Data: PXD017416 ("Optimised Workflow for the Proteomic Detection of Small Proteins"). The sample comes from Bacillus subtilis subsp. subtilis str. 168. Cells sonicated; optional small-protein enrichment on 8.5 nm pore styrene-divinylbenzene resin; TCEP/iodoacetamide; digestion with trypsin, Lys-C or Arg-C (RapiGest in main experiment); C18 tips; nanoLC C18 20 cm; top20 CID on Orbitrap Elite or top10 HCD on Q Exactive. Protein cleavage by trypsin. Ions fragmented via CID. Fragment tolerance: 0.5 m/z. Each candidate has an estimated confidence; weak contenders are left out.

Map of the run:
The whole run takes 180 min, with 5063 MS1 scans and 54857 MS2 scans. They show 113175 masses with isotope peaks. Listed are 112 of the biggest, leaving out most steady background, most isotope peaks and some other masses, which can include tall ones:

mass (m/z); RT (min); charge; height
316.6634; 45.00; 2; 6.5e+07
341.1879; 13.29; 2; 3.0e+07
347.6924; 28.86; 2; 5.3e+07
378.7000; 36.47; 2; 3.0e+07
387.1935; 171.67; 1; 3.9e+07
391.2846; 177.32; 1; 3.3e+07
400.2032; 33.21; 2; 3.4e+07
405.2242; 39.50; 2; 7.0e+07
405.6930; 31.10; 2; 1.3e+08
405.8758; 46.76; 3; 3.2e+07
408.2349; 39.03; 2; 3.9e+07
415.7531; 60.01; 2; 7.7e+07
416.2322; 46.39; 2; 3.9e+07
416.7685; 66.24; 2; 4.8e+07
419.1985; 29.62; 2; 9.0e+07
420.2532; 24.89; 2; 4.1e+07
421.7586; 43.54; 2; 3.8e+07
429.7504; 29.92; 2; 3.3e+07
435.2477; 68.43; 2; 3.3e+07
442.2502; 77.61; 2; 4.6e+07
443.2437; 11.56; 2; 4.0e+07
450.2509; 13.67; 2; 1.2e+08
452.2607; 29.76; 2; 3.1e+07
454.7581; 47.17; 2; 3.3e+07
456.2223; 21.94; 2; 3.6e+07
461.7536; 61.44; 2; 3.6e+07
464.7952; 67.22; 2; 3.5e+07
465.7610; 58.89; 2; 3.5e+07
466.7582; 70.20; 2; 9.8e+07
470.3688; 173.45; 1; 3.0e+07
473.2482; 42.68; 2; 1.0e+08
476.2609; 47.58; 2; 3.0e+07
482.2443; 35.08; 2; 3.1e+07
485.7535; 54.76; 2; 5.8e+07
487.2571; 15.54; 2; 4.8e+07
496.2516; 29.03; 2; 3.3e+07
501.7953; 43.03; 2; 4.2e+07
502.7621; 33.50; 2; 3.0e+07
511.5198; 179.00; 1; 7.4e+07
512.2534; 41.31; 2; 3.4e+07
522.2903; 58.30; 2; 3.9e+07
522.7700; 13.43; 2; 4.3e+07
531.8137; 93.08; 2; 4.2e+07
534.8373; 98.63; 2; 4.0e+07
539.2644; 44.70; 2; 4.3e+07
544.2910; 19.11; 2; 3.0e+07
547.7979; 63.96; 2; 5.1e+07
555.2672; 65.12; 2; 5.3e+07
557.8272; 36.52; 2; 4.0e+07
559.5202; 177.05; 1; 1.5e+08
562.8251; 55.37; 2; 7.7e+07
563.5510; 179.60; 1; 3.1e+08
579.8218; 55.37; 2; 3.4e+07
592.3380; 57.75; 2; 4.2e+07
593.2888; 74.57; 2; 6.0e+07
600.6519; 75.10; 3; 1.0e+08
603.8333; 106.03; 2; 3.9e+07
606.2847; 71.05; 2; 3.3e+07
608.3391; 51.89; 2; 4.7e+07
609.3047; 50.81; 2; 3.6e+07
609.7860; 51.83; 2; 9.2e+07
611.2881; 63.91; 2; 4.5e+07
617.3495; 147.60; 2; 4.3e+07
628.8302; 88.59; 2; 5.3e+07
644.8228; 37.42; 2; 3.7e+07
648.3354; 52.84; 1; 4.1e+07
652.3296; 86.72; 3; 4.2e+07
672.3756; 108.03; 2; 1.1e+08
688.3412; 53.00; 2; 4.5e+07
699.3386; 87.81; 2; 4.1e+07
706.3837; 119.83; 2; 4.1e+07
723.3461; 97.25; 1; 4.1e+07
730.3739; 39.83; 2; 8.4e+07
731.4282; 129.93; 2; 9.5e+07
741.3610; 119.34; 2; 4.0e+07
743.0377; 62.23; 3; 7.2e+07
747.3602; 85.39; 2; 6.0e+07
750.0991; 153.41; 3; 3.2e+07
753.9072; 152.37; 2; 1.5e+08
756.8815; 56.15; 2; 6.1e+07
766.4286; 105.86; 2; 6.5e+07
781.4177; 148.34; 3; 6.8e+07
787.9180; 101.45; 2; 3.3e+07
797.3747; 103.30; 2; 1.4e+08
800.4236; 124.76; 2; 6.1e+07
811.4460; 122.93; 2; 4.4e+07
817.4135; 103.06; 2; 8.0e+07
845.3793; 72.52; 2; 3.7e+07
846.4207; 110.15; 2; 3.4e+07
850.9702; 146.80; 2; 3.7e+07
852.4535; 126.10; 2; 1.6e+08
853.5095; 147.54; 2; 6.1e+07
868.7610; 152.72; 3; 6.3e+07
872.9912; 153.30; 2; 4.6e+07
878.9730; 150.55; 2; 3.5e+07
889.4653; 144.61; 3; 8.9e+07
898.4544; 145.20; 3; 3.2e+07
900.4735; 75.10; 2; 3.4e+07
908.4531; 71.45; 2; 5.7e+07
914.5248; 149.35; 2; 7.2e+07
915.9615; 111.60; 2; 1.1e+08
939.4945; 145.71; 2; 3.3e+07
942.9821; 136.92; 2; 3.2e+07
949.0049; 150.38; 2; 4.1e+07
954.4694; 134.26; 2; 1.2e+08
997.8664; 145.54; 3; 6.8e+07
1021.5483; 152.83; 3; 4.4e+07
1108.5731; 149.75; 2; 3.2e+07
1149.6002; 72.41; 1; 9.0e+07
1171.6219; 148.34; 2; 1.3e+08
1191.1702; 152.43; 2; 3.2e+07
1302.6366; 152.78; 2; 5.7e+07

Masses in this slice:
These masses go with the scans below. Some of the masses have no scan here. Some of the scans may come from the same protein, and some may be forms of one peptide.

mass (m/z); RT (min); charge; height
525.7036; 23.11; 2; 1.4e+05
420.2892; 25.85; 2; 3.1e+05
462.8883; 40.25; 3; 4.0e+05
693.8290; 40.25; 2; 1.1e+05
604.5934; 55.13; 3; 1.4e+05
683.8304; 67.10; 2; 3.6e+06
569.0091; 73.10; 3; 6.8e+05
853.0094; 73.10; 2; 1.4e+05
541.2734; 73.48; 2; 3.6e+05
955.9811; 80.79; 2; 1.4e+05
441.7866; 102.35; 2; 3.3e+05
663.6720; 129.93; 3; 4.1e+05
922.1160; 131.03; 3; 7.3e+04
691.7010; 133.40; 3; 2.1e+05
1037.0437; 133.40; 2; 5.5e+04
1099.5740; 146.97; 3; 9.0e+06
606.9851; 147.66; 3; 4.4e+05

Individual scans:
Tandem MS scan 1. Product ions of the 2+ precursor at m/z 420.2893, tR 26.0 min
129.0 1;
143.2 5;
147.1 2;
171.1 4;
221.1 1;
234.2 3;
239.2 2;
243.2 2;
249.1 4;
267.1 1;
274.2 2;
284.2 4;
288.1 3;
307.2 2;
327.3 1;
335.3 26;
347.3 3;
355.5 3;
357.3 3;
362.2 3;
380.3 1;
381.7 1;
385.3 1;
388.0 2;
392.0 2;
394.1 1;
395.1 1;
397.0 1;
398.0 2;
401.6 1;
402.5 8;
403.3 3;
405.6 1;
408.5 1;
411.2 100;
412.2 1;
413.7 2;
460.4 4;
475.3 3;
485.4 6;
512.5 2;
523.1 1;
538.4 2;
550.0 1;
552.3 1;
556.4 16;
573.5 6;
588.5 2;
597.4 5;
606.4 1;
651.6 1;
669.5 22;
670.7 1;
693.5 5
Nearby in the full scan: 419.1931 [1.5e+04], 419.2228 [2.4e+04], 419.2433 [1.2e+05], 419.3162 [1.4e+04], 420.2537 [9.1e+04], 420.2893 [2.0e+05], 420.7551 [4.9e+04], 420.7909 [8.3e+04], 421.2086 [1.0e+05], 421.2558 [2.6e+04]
Top hit: GILAKPLK [probable]
Explained peaks:
y3 357.3
y4 485.4
y5 556.4
y6 669.5
y6^2+ 335.3
y7^2+ 392.0
b2 171.1
b3 284.2
b7 693.5
a2 143.2
precursor-H2O^2+ 411.2
y6 isotope 670.7

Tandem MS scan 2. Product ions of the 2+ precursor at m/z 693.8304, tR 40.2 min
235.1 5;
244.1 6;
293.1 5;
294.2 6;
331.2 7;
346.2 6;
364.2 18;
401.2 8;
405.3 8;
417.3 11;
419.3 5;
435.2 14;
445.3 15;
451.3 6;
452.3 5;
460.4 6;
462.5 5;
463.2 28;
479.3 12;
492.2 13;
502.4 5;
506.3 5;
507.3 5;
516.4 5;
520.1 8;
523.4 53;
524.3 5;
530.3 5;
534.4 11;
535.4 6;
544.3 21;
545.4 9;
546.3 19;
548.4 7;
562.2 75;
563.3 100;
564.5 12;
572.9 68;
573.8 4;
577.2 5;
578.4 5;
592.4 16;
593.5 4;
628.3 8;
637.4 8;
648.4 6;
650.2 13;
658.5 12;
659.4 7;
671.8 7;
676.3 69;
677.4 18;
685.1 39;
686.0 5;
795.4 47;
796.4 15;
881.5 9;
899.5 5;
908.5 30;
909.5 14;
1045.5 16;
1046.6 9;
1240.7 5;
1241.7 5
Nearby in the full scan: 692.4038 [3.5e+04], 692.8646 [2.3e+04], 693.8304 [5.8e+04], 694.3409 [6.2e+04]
Top hit: IEVHIC[Carbamidomethyl]EQC[Carbamidomethyl]AK [secure]
Explained peaks:
y4 506.3
y6 795.4
y7 908.5
y8 1045.5
y8^2+ 523.4
y9^2+ 572.9
y10^2+ 637.4
b4 479.3
b5 592.4
b7 881.5
b10 1240.7
a4 451.3
precursor-H2O^2+ 685.1
b5 isotope 593.5
y6 isotope 796.4
y7 isotope 909.5
y8 isotope 1046.6

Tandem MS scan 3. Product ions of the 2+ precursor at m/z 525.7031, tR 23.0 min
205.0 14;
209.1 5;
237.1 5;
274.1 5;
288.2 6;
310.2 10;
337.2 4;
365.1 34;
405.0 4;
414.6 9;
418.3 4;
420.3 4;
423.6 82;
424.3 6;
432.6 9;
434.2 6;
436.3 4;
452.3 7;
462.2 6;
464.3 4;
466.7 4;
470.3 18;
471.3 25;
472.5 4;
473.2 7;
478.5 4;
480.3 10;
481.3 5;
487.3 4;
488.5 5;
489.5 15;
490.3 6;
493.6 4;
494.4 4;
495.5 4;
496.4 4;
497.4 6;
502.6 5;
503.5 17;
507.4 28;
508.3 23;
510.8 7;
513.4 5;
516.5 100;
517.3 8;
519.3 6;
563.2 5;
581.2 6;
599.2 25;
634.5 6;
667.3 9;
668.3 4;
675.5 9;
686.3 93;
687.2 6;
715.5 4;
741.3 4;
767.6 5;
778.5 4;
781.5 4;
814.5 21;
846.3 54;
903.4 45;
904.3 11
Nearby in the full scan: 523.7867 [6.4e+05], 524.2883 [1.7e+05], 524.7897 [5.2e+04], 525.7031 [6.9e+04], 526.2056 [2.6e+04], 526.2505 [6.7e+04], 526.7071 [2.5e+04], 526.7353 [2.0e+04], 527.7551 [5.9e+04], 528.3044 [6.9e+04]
Top hit: FGC[Carbamidomethyl]SEC[Carbamidomethyl]YK [secure]
Explained peaks:
y2 310.2
y3 470.3
y4 599.2
y5 686.3
y6 846.3
y6^2+ 423.6
y7 903.4
b2 205.0
b3 365.1
b6 741.3
y6-H2O^2+ 414.6
b4-H2O 434.2
b5-H2O 563.2
a3 337.2
precursor-H2O^2+ 516.5
y5 isotope 687.2

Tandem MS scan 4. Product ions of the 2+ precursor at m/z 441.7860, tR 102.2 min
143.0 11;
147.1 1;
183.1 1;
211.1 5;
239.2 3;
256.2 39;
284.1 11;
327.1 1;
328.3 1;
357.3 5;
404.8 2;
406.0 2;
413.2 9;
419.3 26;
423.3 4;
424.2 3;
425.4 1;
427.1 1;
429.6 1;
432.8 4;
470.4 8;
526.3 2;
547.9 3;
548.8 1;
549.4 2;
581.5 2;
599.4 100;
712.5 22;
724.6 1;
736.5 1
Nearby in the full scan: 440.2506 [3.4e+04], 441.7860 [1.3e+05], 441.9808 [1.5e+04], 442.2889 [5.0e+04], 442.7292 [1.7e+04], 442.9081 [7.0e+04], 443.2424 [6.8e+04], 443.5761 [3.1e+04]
Top hit: [Carbamidomethyl]-IIELPIK [favoured]
Explained peaks:
y1 147.1
y3 357.3
y4 470.4
y5 599.4
y6 712.5
b2 284.1
b3 413.2
b4 526.3
y5-H2O 581.5
a1 143.0
a2 256.2
precursor-H2O^2+ 432.8

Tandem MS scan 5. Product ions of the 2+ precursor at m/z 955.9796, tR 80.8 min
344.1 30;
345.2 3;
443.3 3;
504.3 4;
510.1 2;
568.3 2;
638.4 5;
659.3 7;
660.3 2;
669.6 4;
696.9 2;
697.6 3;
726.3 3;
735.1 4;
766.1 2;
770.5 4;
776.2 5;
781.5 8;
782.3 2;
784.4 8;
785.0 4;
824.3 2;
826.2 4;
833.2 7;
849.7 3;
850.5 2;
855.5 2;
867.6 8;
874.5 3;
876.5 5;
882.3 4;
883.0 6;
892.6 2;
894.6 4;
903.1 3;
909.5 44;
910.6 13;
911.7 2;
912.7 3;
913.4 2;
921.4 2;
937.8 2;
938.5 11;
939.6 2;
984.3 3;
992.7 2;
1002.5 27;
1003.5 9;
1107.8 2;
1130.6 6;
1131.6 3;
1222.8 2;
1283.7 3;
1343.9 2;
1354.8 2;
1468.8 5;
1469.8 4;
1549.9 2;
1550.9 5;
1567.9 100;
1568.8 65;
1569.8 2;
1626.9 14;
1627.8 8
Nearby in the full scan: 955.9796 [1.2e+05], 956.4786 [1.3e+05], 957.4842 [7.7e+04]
Top hit: [Carbamidomethyl]-VKPVSNVQPTDDMVPVE [favoured]
Explained peaks:
y3 344.1
y4 443.3
y9 1002.5
y10 1130.6
y15 1626.9
b5 568.3
b7 781.5
b8 909.5
b11 1222.8
b13 1468.8
b14 1567.9
b8-NH3 892.6
b14-H2O 1549.9
b14-NH3 1550.9
b7 isotope 782.3
b8 isotope 910.6
y9 isotope 1003.5
y10 isotope 1131.6
b13 isotope 1469.8
b14 isotope 1568.8
y15 isotope 1627.8

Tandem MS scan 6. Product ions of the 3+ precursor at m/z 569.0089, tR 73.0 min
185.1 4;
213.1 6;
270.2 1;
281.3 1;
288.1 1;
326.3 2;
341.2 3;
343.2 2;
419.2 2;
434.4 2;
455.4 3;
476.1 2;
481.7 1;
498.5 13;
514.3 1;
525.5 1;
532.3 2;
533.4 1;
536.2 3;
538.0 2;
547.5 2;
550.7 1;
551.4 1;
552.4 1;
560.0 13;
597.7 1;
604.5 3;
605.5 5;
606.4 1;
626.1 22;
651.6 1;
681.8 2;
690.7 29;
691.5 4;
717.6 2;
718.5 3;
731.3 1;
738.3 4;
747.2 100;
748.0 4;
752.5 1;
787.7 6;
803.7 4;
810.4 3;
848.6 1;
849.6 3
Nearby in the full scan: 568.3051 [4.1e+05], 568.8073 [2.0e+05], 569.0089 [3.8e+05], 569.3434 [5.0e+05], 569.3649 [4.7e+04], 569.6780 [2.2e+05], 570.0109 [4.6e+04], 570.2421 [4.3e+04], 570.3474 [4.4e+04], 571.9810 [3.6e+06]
Top hit: VLLEGNRPATGRPVLL [secure]
Explained peaks:
y12^2+ 626.1
y13^2+ 690.7
y14^2+ 747.2
y14^3+ 498.5
y15^2+ 803.7
y15^3+ 536.2
b2 213.1
b4 455.4
b15^2+ 787.7
a2 185.1

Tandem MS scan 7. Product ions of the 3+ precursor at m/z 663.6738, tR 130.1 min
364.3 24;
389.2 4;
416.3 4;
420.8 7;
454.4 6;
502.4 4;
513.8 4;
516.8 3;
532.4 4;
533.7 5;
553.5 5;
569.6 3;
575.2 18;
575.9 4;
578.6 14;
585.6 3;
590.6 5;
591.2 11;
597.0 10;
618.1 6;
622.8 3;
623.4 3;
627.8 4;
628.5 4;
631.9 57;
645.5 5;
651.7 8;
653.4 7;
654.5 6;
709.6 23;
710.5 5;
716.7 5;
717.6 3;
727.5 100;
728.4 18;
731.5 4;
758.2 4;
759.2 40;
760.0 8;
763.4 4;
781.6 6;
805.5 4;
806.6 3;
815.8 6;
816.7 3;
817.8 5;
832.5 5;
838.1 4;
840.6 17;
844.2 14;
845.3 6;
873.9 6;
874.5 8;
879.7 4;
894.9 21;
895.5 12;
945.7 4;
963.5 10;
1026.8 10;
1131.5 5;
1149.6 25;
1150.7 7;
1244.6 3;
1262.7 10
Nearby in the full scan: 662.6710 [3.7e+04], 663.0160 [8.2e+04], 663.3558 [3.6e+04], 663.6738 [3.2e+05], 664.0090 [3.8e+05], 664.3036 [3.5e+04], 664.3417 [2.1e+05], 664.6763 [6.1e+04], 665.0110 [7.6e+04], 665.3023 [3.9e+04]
Top hit: ISSADSMASLWIPQLGGQK [secure]
Explained peaks:
y4 389.2
y5 502.4
y7 727.5
y7^2+ 364.3
y8 840.6
y8^2+ 420.8
y9 1026.8
y9^2+ 513.8
y17^2+ 894.9
b8 763.4
b10 963.5
b11 1149.6
b11^2+ 575.2
b12 1262.7
b12^2+ 631.9
b12-H2O 1244.6
y7 isotope 728.4
b11 isotope 1150.7

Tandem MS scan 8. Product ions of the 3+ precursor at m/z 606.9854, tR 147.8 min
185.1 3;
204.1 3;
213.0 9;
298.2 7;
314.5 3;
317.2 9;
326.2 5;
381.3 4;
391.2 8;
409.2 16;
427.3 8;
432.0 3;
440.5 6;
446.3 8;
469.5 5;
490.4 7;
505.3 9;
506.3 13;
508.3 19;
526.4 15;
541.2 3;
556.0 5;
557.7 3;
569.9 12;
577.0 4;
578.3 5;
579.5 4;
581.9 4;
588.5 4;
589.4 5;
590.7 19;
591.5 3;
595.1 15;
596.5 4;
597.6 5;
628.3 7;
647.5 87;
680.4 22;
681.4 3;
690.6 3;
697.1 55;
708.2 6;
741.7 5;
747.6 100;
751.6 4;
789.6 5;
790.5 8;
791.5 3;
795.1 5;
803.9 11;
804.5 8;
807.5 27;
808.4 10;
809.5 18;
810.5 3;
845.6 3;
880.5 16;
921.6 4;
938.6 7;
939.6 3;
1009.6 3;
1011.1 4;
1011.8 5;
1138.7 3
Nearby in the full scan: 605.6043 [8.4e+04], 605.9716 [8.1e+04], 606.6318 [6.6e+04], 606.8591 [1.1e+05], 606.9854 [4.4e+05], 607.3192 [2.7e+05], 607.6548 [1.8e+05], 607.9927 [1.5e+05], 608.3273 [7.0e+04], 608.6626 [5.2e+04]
Top hit: [Delta:H(2)C(2)]-EGLTVLEYFISTHGAR [probable]
Explained peaks:
y4 440.5
y5 541.2
y6 628.3
y10^2+ 590.7
y11^2+ 647.5
y12^2+ 697.1
y13^2+ 747.6
y14^2+ 803.9
b2 213.0
b3 326.2
b4 427.3
b10^2+ 596.5
b12^2+ 690.6
b4-H2O 409.2
b5-H2O 508.3
a2 185.1
a3 298.2
b5 or y9^2+ 526.4

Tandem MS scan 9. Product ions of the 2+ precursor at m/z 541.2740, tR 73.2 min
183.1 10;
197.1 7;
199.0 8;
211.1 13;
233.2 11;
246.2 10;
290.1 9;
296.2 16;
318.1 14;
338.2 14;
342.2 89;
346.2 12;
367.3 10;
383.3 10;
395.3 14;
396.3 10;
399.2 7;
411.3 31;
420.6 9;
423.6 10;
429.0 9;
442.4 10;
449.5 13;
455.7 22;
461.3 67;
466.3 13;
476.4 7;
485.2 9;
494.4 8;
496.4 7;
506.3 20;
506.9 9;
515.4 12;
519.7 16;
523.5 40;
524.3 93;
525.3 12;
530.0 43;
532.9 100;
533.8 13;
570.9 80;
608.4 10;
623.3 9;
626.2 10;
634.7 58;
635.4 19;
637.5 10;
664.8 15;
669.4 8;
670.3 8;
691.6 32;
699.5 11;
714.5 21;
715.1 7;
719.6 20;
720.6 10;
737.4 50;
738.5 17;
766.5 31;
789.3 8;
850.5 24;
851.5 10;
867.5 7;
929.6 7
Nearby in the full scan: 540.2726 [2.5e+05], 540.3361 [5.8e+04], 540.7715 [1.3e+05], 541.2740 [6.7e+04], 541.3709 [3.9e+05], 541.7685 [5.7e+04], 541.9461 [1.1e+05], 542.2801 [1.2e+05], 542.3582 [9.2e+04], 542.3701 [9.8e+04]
Top hit: no confident match

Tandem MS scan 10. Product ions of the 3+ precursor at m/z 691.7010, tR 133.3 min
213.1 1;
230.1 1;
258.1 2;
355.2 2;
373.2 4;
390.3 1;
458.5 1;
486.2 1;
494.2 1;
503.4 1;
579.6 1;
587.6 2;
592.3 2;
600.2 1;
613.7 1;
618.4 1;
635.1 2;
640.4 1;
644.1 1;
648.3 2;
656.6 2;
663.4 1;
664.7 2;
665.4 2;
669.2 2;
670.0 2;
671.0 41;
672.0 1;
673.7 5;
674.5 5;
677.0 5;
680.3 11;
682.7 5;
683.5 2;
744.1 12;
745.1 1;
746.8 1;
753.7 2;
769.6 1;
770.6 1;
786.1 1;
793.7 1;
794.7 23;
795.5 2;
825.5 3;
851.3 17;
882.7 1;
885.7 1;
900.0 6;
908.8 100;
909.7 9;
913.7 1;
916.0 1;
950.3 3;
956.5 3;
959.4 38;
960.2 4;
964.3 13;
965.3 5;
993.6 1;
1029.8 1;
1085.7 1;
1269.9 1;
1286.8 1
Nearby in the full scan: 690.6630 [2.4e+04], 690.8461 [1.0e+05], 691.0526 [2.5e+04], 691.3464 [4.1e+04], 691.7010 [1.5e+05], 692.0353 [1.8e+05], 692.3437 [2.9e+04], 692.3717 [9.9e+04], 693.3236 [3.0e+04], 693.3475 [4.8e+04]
Top hit: [Carbamidomethyl]-VTDLTTVQEYLLHEVQK [probable]
Explained peaks:
y12^2+ 744.1
y13^2+ 794.7
y14^2+ 851.3
y15^2+ 908.8
y16^2+ 959.4
b3 373.2
b16^2+ 964.3

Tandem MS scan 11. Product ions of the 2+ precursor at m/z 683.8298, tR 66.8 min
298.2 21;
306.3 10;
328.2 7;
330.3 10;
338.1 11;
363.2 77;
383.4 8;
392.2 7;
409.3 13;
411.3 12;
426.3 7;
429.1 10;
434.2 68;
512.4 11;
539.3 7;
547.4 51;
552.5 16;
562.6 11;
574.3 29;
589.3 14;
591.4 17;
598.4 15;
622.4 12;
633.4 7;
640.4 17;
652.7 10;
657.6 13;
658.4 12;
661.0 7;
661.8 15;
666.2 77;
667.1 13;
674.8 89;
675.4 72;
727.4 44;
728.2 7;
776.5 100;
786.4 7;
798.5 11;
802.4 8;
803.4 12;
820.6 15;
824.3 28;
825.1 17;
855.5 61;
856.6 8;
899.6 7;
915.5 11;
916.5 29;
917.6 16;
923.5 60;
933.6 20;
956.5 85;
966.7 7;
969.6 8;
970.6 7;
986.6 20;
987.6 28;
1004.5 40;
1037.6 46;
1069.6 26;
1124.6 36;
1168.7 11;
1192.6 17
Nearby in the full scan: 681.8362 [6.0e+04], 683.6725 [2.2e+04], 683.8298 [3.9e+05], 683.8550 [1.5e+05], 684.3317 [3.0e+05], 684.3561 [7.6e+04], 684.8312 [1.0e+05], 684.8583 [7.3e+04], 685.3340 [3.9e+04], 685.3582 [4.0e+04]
Top hit: GNASNFTQLAGMR [secure]
Explained peaks:
y2 306.3
y3 363.2
y4 434.2
y5 547.4
y6 675.4
y7 776.5
y8 923.5
y9 1037.6
y10 1124.6
y11^2+ 598.4
b4 330.3
b6 591.4
b9 933.6
b10 1004.5
b12 1192.6
b5-H2O 426.3
b6-NH3 574.3
b8-H2O 802.4
b8-NH3 803.4
b9-H2O 915.5
b9-NH3 916.5
b10-NH3 987.6
precursor-H2O^2+ 674.8
b9-NH3 isotope 917.6

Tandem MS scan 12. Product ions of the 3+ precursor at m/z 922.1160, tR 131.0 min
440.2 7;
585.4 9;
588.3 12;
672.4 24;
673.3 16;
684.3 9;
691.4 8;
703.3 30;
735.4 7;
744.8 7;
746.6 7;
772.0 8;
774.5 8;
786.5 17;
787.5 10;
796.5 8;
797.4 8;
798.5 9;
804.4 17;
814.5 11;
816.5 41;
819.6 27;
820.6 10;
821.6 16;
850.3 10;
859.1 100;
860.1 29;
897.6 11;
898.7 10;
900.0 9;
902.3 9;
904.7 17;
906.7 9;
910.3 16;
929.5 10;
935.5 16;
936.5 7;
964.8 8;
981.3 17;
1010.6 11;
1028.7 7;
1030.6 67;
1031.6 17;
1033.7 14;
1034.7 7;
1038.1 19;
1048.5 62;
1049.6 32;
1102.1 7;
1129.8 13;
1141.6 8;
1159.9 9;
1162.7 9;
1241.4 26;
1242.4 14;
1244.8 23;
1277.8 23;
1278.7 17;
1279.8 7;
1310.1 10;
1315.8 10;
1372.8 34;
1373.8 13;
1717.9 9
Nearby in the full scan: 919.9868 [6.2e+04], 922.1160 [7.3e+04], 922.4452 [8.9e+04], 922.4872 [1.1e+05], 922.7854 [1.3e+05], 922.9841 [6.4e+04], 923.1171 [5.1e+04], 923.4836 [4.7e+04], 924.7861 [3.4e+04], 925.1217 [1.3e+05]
Top hit: [Delta:H(2)C(2)]-EKYDELMLPENVDELTFSSTHLK [probable]
Explained peaks:
y5 585.4
y6 672.4
y7 819.6
y9 1033.7
y10 1162.7
y11 1277.8
y15^2+ 859.1
y17^2+ 981.3
y19^2+ 1102.1
y20^2+ 1159.9
y21^2+ 1241.4
b5 691.4
b6 804.4
b7 935.5
b8 1048.5
b12^2+ 744.8
b22^2+ 1310.1
y16-H2O^2+ 906.7
y18-H2O^2+ 1028.7
b6-H2O 786.5
b8-H2O 1030.6
b16-H2O^2+ 964.8
b6-H2O isotope 787.5
y7 isotope 820.6
b7 isotope 936.5
b8-H2O isotope 1031.6
y9 isotope 1034.7
b8 isotope 1049.6
y11 isotope 1278.7

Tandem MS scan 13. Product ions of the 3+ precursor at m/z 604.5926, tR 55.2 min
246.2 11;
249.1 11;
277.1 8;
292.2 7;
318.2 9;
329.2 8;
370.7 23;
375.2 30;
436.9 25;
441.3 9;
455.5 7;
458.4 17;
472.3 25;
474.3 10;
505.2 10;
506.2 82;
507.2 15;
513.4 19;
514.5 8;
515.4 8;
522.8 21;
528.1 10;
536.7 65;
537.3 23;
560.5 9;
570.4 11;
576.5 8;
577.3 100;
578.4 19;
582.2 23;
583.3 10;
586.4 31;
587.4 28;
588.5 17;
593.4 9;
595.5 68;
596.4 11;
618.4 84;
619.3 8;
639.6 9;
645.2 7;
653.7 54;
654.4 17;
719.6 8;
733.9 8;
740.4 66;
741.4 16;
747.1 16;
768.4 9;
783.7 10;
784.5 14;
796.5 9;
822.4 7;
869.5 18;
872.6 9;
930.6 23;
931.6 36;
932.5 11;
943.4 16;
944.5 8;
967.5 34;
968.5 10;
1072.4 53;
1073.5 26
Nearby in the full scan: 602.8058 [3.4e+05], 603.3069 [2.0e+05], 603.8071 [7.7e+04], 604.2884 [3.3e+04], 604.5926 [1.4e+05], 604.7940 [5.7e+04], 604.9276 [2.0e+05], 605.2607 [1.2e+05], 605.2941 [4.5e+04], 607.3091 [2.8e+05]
Top hit: [Carbamidomethyl]-YVDHGQDAEYAMEAR [favoured]; alternatively YVDH[Carbamidomethyl]GQDAEYAMEAR [outside chance]
The peaks do not settle the modification site.
Explained peaks, assuming the first:
y2 246.2
y3 375.2
y4 506.2
y5 577.3
y6 740.4
y7 869.5
y13^2+ 747.1
y14^2+ 796.5
b7^2+ 436.9
b8 943.4
b8^2+ 472.3
b9 1072.4
b9^2+ 536.7
b10^2+ 618.4
b11^2+ 653.7
b12^2+ 719.6
a2 292.2
y4 isotope 507.2
y5 isotope 578.4
y6 isotope 741.4
b8 isotope 944.5
b9 isotope 1073.5

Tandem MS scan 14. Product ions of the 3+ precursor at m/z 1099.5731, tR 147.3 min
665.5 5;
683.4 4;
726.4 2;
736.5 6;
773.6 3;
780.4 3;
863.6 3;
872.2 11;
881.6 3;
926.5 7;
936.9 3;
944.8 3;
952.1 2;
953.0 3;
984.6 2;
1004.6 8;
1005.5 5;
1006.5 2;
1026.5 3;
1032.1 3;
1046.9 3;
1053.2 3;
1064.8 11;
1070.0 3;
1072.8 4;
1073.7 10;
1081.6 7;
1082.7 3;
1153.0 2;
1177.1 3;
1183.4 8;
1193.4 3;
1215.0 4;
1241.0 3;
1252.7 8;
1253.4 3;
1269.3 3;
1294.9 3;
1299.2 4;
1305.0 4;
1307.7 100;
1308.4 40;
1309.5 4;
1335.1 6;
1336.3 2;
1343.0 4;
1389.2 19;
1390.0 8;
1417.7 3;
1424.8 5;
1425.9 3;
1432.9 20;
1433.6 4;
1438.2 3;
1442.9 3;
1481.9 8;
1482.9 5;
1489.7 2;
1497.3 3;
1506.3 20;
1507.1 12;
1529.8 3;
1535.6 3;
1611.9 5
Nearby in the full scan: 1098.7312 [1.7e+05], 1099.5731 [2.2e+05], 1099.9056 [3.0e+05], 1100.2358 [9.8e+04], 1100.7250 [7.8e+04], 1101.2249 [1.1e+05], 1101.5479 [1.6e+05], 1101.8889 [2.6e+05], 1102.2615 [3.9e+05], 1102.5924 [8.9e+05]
Top hit: WVFSYPEQDIETVN[Deamidated]YLNIPVDRPILFK [uncertain]; alternatively WVFSYPEQDIETVNYLN[Deamidated]IPVDRPILFK [outside chance]; alternatively WVFSYPEQ[Deamidated]DIETVNYLNIPVDRPILFK [outside chance]
The peaks do not settle the modification site.
Explained peaks, assuming the first:
y6 773.6
y12 1424.8
y16^2+ 952.1
y22^2+ 1307.7
y22^3+ 872.2
y24^2+ 1432.9
y25^2+ 1506.3
b5 683.4
b6 780.4
b23^2+ or y23^2+ 1389.2
y12 isotope 1425.9

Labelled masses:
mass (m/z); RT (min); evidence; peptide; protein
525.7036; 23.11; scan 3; FGC[Carbamidomethyl]SEC[Carbamidomethyl]YK; mcsA
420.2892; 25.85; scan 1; GILAKPLK; rpoC
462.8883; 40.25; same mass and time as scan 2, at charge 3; IEVHIC[Carbamidomethyl]EQC[Carbamidomethyl]AK; mcsA
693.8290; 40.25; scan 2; IEVHIC[Carbamidomethyl]EQC[Carbamidomethyl]AK; mcsA
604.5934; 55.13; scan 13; [Carbamidomethyl]-YVDHGQDAEYAMEAR (uncertain); qoxA, if the peptide is right
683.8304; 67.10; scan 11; GNASNFTQLAGMR; rpoC
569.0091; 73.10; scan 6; VLLEGNRPATGRPVLL; rpoC
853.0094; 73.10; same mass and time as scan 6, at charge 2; VLLEGNRPATGRPVLL; rpoC
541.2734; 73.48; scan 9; no label; -
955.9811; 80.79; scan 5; [Carbamidomethyl]-VKPVSNVQPTDDMVPVE (uncertain); rpoC, if the peptide is right
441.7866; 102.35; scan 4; [Carbamidomethyl]-IIELPIK (uncertain); rpoC, if the peptide is right
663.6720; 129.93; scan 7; ISSADSMASLWIPQLGGQK; qoxA
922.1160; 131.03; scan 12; [Delta:H(2)C(2)]-EKYDELMLPENVDELTFSSTHLK; qoxA
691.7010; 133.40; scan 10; [Carbamidomethyl]-VTDLTTVQEYLLHEVQK; rpoC
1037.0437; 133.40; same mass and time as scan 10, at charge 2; [Carbamidomethyl]-VTDLTTVQEYLLHEVQK; rpoC
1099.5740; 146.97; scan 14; WVFSYPEQDIETVN[Deamidated]YLNIPVDRPILFK (only a guess); qoxA, if the peptide is right
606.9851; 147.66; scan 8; [Delta:H(2)C(2)]-EGLTVLEYFISTHGAR; rpoC

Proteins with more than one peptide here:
- Scans 1, 6, 8, 10 and 11: 5 peptides of DNA-directed RNA polymerase subunit beta' (rpoC, P37871). These scans cover residues 736-748, 769-784, 823-830, 1037-1053 and 1106-1121 of its 1199 residues. Scans 4 and 5 may belong here too.
- Scans 2 and 3: 2 peptides of Protein-arginine kinase activator protein (mcsA, P37569). These scans cover residues 24-34 and 97-104 of its 185 residues.
- Scans 7 and 12: 2 peptides of Quinol oxidase subunit 2 (qoxA, P34957). These scans cover residues 169-187 and 251-273 of its 321 residues. Scans 13 and 14 may belong here too.